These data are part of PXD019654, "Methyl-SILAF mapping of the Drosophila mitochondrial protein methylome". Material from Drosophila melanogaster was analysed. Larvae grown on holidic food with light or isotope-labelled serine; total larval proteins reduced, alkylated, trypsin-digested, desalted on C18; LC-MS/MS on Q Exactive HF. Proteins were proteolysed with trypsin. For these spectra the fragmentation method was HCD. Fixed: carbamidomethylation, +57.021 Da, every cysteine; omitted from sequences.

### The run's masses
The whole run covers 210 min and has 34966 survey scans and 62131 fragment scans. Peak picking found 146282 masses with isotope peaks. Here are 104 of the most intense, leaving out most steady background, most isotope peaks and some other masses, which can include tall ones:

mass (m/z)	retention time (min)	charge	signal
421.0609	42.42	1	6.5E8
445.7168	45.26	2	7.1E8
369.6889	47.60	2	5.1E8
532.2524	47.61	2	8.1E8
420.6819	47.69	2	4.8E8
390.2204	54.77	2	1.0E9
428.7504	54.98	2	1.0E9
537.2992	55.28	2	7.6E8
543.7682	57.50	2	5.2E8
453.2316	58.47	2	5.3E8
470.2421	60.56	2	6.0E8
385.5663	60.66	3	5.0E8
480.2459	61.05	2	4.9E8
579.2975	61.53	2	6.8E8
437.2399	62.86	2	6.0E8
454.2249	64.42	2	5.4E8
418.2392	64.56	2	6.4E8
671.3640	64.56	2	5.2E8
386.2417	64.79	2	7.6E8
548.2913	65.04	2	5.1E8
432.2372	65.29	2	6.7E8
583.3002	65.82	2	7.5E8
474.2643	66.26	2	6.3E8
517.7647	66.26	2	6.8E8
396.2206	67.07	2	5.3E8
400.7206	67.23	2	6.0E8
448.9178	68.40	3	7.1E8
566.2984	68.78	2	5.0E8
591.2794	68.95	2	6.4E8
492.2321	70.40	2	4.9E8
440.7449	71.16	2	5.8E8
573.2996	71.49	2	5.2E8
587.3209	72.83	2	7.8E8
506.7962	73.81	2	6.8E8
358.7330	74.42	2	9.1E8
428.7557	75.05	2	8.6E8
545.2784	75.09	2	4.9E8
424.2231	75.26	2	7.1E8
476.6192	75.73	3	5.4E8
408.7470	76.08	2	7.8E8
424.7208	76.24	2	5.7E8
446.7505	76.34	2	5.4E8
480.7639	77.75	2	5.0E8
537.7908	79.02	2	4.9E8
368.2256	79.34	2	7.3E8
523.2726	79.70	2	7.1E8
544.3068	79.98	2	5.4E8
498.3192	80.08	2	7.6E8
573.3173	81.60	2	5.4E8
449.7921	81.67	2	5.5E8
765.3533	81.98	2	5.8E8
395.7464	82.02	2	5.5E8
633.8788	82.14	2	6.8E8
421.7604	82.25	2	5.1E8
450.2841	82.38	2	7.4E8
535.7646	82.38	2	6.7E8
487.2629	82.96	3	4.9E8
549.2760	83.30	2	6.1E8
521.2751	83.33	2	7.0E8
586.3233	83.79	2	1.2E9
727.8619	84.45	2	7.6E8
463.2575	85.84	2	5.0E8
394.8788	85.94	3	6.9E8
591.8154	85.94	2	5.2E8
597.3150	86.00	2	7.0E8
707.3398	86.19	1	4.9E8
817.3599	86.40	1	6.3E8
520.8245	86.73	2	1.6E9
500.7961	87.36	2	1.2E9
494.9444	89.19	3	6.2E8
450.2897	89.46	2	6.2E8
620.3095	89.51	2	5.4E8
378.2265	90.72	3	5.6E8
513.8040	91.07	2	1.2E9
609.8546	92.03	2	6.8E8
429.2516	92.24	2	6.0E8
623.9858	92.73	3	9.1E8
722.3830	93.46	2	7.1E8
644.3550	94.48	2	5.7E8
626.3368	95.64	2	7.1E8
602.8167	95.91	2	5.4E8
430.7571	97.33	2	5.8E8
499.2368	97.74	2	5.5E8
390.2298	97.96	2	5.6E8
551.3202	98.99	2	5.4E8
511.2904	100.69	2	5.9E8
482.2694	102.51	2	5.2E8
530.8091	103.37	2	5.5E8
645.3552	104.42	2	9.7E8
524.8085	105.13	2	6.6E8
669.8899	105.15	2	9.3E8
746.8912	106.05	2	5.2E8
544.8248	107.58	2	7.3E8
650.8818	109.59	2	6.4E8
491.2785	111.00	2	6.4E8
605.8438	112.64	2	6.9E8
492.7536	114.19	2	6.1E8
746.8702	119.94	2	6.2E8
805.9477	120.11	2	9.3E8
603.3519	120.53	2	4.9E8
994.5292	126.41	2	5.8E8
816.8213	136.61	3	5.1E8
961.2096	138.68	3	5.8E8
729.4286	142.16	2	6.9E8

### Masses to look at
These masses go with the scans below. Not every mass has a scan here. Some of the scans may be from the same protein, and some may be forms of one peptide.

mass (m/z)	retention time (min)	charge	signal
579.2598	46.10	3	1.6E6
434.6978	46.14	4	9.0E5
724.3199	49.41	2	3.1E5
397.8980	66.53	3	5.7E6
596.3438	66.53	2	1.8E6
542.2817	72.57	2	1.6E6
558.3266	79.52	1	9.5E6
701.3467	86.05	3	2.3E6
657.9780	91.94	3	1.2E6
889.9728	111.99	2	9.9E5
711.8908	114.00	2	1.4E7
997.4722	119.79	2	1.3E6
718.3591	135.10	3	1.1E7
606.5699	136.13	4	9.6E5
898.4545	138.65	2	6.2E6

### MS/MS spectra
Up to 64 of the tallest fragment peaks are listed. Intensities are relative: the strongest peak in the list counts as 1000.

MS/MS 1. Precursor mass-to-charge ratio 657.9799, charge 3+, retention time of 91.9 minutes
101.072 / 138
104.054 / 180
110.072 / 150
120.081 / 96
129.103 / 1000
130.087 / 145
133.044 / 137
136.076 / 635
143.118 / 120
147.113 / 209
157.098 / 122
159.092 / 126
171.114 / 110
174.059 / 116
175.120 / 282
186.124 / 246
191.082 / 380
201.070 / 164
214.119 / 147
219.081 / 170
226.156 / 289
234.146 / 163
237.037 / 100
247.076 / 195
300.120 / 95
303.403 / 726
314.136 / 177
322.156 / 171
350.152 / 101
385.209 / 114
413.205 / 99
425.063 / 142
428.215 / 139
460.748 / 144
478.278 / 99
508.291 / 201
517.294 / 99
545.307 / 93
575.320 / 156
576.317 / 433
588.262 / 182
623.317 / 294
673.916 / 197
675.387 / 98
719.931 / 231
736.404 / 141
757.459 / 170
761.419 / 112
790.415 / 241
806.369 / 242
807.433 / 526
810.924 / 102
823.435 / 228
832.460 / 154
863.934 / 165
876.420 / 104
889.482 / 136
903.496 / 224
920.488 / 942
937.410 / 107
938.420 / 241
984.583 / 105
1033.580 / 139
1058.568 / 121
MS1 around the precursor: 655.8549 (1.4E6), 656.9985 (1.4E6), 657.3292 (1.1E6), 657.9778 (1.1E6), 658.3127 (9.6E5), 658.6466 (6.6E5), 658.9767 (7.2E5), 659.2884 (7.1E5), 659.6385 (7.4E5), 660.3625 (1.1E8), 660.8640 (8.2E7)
Labelled peaks: {"101.072": "Q immonium", "104.054": "M immonium", "136.076": "Y immonium", "175.120": "y1", "219.081": "a2", "247.076": "b2", "300.120": "internal DPS", "413.205": "internal PSLD", "428.215": "internal PSDK", "460.748": "y8²⁺", "508.291": "y4", "623.317": "y5", "736.404": "y6", "823.435": "y7", "920.488": "y8"}
Peptide call: MDPSDKSYQPSLDAYVR (90%)
Source protein: Cellular repressor of E1A-stimulated genes, isoform A (CREG, Q9VEK7)

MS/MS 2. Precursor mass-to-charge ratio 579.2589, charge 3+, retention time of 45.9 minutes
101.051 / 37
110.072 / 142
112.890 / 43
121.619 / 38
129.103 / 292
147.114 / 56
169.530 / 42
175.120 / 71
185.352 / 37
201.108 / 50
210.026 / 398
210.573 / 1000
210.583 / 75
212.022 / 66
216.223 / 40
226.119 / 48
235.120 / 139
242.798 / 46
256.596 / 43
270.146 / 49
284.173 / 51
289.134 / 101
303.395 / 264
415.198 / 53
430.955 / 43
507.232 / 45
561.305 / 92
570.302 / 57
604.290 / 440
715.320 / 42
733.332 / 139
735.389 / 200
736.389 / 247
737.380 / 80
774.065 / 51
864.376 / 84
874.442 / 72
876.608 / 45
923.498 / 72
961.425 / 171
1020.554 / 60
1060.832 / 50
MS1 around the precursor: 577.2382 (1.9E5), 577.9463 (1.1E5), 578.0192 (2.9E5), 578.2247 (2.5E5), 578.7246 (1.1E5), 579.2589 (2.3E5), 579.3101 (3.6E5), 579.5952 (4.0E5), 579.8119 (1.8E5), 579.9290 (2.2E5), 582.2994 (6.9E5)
Labelled peaks: {"175.120": "y1", "289.134": "b2", "507.232": "y4", "604.290": "y5", "715.320": "y6-H2O", "733.332": "y6", "864.376": "y7", "961.425": "y8"}
Peptide call: CKEGGKDPMEPTCAR (99%)
Source protein: Cellular repressor of E1A-stimulated genes, isoform A (CREG, Q9VEK7)

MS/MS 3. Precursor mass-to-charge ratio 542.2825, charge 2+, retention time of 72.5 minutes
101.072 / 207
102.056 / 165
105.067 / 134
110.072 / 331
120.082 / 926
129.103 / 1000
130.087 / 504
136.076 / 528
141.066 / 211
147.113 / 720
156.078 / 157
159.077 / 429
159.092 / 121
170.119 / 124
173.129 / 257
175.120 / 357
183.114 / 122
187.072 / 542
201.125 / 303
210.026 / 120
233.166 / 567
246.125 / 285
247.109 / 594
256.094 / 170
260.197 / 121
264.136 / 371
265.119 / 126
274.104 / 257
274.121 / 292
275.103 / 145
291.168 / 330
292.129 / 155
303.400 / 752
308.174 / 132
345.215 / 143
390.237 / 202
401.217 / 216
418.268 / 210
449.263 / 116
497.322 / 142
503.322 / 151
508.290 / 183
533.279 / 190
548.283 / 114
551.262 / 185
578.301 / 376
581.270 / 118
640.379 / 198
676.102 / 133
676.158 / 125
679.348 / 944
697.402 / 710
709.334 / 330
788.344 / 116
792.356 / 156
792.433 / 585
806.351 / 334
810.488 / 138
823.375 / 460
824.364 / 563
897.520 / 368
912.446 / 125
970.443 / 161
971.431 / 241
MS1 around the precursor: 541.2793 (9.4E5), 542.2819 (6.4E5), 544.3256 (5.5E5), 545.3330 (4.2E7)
Labelled peaks: {"101.072": "a1", "129.103": "y1-H2O", "130.087": "y1-NH3", "136.076": "Y immonium", "147.113": "y1", "201.125": "y4-NH3²⁺", "260.197": "y2", "264.136": "a2", "274.121": "b2-H2O", "275.103": "b2-NH3", "292.129": "b2", "418.268": "y4", "533.279": "precursor-H2O²⁺", "578.301": "y5", "679.348": "y6", "792.433": "y7", "806.351": "b7-H2O", "824.364": "b7"}
Peptide call: QYLTCSAIK (99%)
Source protein: Odorant-binding protein 99c (Obp99c, A9QK28)

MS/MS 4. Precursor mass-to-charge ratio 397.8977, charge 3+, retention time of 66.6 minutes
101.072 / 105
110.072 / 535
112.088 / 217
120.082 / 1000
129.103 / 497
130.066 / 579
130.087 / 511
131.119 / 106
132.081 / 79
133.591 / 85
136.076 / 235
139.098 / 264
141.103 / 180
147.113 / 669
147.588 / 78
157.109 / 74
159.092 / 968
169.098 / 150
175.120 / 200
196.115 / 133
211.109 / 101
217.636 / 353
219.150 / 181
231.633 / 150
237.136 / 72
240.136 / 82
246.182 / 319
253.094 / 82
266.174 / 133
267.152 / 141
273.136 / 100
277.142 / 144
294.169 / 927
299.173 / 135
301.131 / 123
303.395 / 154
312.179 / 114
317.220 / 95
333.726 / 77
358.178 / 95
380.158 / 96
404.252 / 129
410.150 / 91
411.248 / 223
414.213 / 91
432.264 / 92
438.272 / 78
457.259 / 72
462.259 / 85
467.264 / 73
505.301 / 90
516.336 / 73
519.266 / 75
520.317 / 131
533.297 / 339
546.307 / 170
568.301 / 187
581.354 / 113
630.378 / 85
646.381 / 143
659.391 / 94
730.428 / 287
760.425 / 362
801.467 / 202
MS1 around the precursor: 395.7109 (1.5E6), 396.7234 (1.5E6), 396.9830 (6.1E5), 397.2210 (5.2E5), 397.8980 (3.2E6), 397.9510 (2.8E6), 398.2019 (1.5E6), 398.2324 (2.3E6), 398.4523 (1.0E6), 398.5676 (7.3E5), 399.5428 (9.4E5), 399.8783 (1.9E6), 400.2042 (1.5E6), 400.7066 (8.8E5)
Labelled peaks: {"110.072": "H immonium", "112.088": "R-NH3 immonium", "129.103": "y1-H2O", "130.087": "y1-NH3", "141.103": "internal PA-CO", "147.113": "y1", "147.588": "b2²⁺", "159.092": "W immonium", "169.098": "internal PA", "196.115": "b3²⁺", "231.633": "b4²⁺", "240.136": "internal PAA", "246.182": "y2", "266.174": "a2", "267.152": "b5²⁺", "273.136": "internal NW-CO", "277.142": "b2-NH3", "294.169": "b2", "299.173": "internal AIN", "301.131": "internal NW", "414.213": "internal INW", "432.264": "y3", "462.259": "b4", "467.264": "internal PAAIN", "505.301": "a5", "533.297": "b5", "546.307": "y4", "646.381": "b6", "659.391": "y5", "730.428": "y6", "760.425": "b7", "801.467": "y7"}
Peptide call: RHPAAINWVK (99%)
Source protein: Cellular repressor of E1A-stimulated genes, isoform A (CREG, Q9VEK7)

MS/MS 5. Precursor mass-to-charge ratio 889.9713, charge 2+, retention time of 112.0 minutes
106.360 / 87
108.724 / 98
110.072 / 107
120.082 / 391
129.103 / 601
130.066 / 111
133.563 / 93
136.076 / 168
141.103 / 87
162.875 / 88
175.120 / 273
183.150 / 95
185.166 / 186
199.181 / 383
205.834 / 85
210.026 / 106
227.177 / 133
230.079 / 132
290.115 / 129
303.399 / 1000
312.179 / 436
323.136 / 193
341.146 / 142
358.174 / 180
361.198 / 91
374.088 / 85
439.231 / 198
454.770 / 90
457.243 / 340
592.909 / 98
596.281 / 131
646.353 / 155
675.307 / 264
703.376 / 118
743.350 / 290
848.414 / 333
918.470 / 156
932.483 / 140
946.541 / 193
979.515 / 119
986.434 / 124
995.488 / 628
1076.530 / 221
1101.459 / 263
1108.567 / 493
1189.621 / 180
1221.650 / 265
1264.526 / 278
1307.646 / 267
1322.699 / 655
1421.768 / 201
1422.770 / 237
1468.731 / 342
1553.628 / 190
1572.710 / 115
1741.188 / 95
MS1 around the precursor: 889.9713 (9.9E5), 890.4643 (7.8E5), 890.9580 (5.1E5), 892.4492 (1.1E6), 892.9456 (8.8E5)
Labelled peaks: {"120.082": "F immonium", "175.120": "y1", "230.079": "b2", "341.146": "b3-NH3", "358.174": "b3", "439.231": "b4-H2O", "457.243": "b4", "646.353": "y5", "848.414": "y7", "995.488": "y8", "1108.567": "y9", "1221.650": "y10", "1322.699": "y11", "1421.768": "y12", "1422.770": "y12 iso1"}
Peptide call: DNKVTLLFSDEQTLR (99%)
Source protein: Cellular repressor of E1A-stimulated genes, isoform A (CREG, Q9VEK7)

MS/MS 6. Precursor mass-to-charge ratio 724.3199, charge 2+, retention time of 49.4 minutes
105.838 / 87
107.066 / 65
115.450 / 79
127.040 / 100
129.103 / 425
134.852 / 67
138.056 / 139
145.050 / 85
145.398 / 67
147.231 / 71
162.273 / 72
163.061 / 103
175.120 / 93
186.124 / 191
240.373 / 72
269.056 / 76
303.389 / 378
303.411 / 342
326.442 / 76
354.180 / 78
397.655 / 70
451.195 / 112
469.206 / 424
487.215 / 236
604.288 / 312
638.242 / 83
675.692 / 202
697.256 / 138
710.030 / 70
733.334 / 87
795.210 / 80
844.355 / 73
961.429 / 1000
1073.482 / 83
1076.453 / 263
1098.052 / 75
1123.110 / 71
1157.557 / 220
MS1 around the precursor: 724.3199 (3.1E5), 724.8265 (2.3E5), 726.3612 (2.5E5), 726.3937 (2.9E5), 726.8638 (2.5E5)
Compared with scan 2, this peptide measures about 288.13 Da lighter. The peaks in common include scan 2's y1, y5, y6 and y8.
Labelled peaks: {"175.120": "y1", "186.124": "internal GK", "354.180": "b4-H2O", "469.206": "b5-H2O", "487.215": "b5", "604.288": "y5", "733.334": "y6", "844.355": "b8", "961.429": "y8", "1076.453": "y9"}
Peptide call: EGGKDPMEPTCAR (90%)
Source protein: Cellular repressor of E1A-stimulated genes, isoform A (CREG, Q9VEK7)

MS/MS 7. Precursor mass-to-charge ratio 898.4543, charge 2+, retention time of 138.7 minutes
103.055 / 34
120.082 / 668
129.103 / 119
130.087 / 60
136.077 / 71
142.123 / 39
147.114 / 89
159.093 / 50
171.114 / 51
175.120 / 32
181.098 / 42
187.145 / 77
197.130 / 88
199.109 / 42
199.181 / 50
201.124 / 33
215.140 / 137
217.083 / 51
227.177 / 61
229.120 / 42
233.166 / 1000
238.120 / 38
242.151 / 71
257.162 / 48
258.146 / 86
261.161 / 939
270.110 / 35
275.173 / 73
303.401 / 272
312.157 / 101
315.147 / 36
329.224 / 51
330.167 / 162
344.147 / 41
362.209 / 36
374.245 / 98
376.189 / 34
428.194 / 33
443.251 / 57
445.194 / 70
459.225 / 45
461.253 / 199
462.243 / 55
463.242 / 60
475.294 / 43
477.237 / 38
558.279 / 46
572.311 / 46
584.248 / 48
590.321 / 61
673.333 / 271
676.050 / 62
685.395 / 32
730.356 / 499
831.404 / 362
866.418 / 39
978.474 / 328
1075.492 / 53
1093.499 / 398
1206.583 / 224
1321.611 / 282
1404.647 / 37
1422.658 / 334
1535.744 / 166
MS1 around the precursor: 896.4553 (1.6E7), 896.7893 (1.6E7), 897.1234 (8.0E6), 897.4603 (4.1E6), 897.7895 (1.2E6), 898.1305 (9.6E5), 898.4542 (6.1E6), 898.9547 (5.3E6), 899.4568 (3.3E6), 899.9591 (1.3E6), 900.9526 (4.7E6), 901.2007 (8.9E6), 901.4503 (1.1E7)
Labelled peaks: {"120.082": "F immonium", "129.103": "y1-H2O", "130.087": "y1-NH3", "147.114": "y1", "159.093": "W immonium", "187.145": "internal LT-CO", "197.130": "internal LT-H2O", "199.181": "internal LL-CO", "201.124": "internal DL-CO", "215.140": "internal LT", "217.083": "internal TD", "227.177": "internal LL", "229.120": "internal DL", "233.166": "a2", "257.162": "y2-H2O", "258.146": "y2-NH3", "261.161": "b2", "270.110": "internal GPD", "275.173": "y2", "312.157": "internal LTD-H2O", "315.147": "internal WQ", "330.167": "internal LTD", "344.147": "internal DLD", "374.245": "b3", "376.189": "internal LDF", "443.251": "internal LLTD", "445.194": "internal TDLD", "461.253": "y3", "475.294": "b4", "477.237": "internal LDFT", "572.311": "b5-H2O", "590.321": "b5", "673.333": "y5", "685.395": "b6-H2O", "730.356": "y6", "831.404": "y7", "978.474": "y8", "1075.492": "y9-H2O", "1093.499": "y9", "1206.583": "y10", "1321.611": "y11", "1404.647": "y12-H2O", "1422.658": "y12", "1535.744": "y13"}
Peptide call: FLLTDLDFTGPDWQK (99%)
Source protein: Cellular repressor of E1A-stimulated genes, isoform A (CREG, Q9VEK7)

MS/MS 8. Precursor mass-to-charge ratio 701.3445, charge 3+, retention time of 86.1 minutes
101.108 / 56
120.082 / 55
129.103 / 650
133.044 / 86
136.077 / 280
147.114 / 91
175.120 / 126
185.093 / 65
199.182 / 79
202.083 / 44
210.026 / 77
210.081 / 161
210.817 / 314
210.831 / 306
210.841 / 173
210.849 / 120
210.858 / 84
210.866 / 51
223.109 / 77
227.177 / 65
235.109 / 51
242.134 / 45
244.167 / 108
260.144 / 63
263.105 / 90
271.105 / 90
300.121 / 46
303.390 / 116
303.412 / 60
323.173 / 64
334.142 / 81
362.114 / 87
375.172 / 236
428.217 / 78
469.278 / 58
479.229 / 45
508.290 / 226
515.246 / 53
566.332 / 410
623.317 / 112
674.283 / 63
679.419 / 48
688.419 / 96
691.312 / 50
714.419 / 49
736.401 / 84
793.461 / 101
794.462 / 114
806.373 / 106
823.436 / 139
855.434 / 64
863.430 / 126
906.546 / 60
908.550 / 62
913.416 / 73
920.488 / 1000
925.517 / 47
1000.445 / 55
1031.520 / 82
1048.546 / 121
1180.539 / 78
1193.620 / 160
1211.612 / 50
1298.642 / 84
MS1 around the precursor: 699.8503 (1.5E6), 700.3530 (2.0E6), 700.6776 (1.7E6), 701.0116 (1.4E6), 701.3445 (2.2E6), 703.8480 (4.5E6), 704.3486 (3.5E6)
Labelled peaks: {"101.108": "a1", "136.077": "Y immonium", "175.120": "y1", "242.134": "b2-H2O", "260.144": "b2", "300.121": "internal DPS", "375.172": "b3", "428.217": "internal PSDK", "508.290": "y4", "515.246": "internal PSDKS", "623.317": "y5", "674.283": "b6", "736.401": "y6", "823.436": "y7", "863.430": "y15²⁺", "920.488": "y8", "1031.520": "y9-NH3", "1048.546": "y9", "1180.539": "b10", "1211.612": "y10", "1298.642": "y11"}
Peptide call: KMDPSDKSYQPSLDAYVR picked at isotope +2 (99%)
Source protein: Cellular repressor of E1A-stimulated genes, isoform A (CREG, Q9VEK7)

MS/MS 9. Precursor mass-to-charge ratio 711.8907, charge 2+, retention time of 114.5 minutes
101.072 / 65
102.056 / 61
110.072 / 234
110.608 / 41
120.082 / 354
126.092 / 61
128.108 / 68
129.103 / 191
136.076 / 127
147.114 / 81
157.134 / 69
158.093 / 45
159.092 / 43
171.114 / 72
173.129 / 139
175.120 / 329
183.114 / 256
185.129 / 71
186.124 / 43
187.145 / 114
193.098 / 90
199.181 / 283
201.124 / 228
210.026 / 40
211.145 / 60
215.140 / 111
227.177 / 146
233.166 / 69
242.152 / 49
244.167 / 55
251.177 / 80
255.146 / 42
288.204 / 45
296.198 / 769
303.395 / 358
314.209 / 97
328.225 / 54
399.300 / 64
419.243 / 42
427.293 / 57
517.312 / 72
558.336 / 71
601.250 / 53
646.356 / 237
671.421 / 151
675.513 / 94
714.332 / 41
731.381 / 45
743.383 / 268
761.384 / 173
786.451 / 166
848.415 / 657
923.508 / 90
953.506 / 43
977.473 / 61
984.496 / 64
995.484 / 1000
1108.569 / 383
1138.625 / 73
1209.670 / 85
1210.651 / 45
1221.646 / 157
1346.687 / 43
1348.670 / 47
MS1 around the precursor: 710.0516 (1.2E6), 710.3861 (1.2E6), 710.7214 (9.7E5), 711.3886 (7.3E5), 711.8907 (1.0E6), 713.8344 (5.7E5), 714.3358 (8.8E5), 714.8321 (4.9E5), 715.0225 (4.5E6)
Labelled peaks: {"101.072": "Q immonium", "102.056": "E immonium", "120.082": "F immonium", "158.093": "y1-NH3", "173.129": "a2", "175.120": "y1", "183.114": "b2-H2O", "187.145": "internal TL-CO", "199.181": "internal LL-CO", "201.124": "b2", "215.140": "internal TL", "227.177": "internal LL", "288.204": "y2", "296.198": "b3-H2O", "314.209": "b3", "328.225": "internal TLL", "399.300": "a4", "427.293": "b4", "517.312": "y4", "646.356": "y5", "761.384": "y6", "848.415": "y7", "977.473": "y8-H2O", "995.484": "y8", "1108.569": "y9", "1221.646": "y10"}
Peptide call: VTLLFSDEQTLR picked at isotope +1 (99%)
Source protein: Cellular repressor of E1A-stimulated genes, isoform A (CREG, Q9VEK7)

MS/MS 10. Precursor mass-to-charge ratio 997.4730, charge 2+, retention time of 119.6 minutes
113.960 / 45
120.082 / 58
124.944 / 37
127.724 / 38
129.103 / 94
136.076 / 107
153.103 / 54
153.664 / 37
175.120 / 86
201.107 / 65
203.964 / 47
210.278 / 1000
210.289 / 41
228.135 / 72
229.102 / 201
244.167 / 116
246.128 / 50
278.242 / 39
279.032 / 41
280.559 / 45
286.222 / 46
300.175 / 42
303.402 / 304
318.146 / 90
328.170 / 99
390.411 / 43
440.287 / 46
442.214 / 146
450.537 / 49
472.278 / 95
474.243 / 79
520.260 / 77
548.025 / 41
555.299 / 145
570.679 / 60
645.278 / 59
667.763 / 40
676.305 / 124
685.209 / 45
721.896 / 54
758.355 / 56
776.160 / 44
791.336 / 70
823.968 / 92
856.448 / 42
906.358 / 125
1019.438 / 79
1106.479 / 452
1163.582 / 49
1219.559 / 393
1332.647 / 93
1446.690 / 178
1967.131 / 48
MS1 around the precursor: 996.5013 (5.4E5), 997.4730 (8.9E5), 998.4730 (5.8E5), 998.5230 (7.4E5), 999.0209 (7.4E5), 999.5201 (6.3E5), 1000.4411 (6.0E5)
Labelled peaks: {"136.076": "Y immonium", "175.120": "y1", "318.146": "b3", "328.170": "internal PMV", "440.287": "internal VNII", "442.214": "internal PMVN", "474.243": "y4", "555.299": "internal PMVNI", "645.278": "b6-NH3", "676.305": "y6", "758.355": "b7-NH3", "791.336": "y7", "906.358": "y8", "1019.438": "y9", "1106.479": "y10", "1219.559": "y11", "1332.647": "y12", "1446.690": "y13"}
Peptide call: GYPMVNIISIDDSDANNR (99%)
Source protein: Cellular repressor of E1A-stimulated genes, isoform A (CREG, Q9VEK7)

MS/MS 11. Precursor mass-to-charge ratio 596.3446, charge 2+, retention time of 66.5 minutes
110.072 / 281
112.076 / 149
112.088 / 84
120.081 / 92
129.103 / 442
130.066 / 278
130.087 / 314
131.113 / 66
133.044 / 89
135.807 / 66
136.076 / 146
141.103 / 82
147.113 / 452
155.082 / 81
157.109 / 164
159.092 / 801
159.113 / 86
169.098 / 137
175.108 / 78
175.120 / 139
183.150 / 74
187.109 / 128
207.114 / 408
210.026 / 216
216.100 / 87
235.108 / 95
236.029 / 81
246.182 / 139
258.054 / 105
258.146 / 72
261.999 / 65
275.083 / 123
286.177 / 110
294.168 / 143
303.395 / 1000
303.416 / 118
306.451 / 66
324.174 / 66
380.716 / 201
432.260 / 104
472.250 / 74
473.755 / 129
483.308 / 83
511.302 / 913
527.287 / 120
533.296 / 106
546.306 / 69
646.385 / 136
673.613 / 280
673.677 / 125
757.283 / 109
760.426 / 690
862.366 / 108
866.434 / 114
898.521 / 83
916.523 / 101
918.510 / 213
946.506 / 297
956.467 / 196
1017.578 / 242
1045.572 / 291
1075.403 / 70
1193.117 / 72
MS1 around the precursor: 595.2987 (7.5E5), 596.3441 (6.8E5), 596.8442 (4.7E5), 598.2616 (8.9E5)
The same neutral mass as scan 4, in a different charge state and at about the same time. Recurring here: scan 4's b2, b5, b6, b7, y1, y2, y3 and y4.
Labelled peaks: {"110.072": "H immonium", "112.088": "R-NH3 immonium", "129.103": "y1-H2O", "130.087": "y1-NH3", "147.113": "y1", "159.092": "W immonium", "246.182": "y2", "258.146": "b5-H2O²⁺", "294.168": "b2", "380.716": "b7²⁺", "432.260": "y3", "473.755": "b8²⁺", "533.296": "b5", "546.306": "y4", "646.385": "b6", "760.426": "b7", "898.521": "y8", "918.510": "a8", "946.506": "b8", "1017.578": "a9", "1045.572": "b9"}
Peptide call: RHPAAINWVK (99%)
Source protein: Cellular repressor of E1A-stimulated genes, isoform A (CREG, Q9VEK7)

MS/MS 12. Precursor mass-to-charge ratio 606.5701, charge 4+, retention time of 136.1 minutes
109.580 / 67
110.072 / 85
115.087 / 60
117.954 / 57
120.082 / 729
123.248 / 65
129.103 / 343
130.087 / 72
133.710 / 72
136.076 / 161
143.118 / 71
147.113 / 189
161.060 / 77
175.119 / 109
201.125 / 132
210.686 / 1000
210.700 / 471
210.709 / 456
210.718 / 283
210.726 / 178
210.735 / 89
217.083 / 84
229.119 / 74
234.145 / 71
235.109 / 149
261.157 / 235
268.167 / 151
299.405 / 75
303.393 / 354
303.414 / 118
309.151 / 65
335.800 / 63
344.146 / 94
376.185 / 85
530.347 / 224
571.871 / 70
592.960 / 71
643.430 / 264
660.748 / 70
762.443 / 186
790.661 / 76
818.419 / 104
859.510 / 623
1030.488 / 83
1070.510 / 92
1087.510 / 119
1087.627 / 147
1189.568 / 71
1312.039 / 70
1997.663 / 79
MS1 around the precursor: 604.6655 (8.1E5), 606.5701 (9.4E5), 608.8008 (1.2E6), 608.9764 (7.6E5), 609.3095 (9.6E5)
Labelled peaks: {"120.082": "F immonium", "129.103": "y1-H2O", "130.087": "y1-NH3", "147.113": "y1", "261.157": "y2", "344.146": "internal DLD", "376.185": "y3", "530.347": "b4", "643.430": "b5", "818.419": "y6", "859.510": "b7", "1030.488": "y8", "1070.510": "y9-NH3", "1087.510": "y9", "1087.627": "b9"}
Peptide call: IRFLLTDLDFTGPDWQKDNK picked at isotope +1 (99%)
Source protein: Cellular repressor of E1A-stimulated genes, isoform A (CREG, Q9VEK7)

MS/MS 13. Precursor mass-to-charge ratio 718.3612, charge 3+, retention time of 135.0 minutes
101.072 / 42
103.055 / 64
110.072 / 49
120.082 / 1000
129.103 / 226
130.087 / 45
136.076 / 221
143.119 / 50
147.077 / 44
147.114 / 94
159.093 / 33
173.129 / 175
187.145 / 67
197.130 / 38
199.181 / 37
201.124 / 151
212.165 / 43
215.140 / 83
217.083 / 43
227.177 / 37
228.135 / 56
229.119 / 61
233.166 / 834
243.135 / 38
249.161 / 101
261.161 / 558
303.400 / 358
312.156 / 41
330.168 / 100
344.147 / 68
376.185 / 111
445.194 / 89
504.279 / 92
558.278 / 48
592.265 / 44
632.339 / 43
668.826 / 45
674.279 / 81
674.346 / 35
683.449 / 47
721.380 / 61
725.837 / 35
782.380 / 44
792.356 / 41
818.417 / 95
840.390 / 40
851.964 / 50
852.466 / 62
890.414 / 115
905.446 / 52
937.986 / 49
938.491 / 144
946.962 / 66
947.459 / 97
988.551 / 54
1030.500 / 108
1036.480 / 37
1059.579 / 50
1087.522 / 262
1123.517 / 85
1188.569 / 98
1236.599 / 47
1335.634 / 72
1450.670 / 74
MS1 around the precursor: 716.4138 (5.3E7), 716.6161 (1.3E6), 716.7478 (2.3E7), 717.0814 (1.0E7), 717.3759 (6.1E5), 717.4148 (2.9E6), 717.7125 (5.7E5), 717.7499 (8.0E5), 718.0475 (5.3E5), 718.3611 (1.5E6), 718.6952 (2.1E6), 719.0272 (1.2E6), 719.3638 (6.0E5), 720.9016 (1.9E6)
Compared with scan 7, the neutral mass is about 357.17 Da heavier. The peaks in common include scan 7's b2 and y1. Shifted by that mass: scan 7's y2 to 632.339 (y5 here), y5 to 1030.500 (y8 here), y6 to 1087.522 (y9 here), y7 to 1188.569 (y10 here), y9 to 1450.670 (y12 here).
Labelled peaks: {"101.072": "Q immonium", "120.082": "F immonium", "129.103": "y1-H2O", "130.087": "y1-NH3", "147.114": "y1", "159.093": "W immonium", "187.145": "internal LT-CO", "197.130": "internal LT-H2O", "199.181": "internal LL-CO", "201.124": "internal DL-CO", "215.140": "internal LT", "217.083": "internal TD", "227.177": "internal LL", "229.119": "internal DL", "233.166": "a2", "261.161": "b2", "312.156": "internal LTD-H2O", "330.168": "internal LTD", "344.147": "internal DLD", "376.185": "y3", "445.194": "internal TDLD", "504.279": "y4", "632.339": "y5", "725.837": "y12²⁺", "782.380": "y13²⁺", "890.414": "y15²⁺", "946.962": "b16²⁺", "947.459": "b16²⁺ iso1", "1030.500": "y8", "1087.522": "y9", "1188.569": "y10", "1450.670": "y12"}
Peptide call: FLLTDLDFTGPDWQKDNK (99%)
Source protein: Cellular repressor of E1A-stimulated genes, isoform A (CREG, Q9VEK7)

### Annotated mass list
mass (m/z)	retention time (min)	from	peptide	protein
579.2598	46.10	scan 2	CKEGGKDPMEPTCAR	CREG
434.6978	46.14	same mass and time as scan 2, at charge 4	CKEGGKDPMEPTCAR	CREG
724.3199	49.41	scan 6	EGGKDPMEPTCAR	CREG
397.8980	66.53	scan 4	RHPAAINWVK	CREG
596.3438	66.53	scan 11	RHPAAINWVK	CREG
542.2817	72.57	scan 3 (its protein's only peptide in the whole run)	QYLTCSAIK	Obp99c (rests on one peptide)
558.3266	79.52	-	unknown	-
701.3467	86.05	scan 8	KMDPSDKSYQPSLDAYVR picked at isotope +2	CREG
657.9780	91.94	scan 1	MDPSDKSYQPSLDAYVR	CREG
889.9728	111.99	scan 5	DNKVTLLFSDEQTLR	CREG
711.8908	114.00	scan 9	VTLLFSDEQTLR picked at isotope +1	CREG
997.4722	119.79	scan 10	GYPMVNIISIDDSDANNR	CREG
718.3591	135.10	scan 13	FLLTDLDFTGPDWQKDNK	CREG
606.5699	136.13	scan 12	IRFLLTDLDFTGPDWQKDNK picked at isotope +1	CREG
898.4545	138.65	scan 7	FLLTDLDFTGPDWQK	CREG

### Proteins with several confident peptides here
- Scans 1, 2, 4, 5, 6, 7, 8, 9, 10, 11, 12 and 13: 11 peptides of Cellular repressor of E1A-stimulated genes, isoform A (CREG, Q9VEK7). These scans cover residues 71-88, 93-139 and 148-175 of its 211 residues.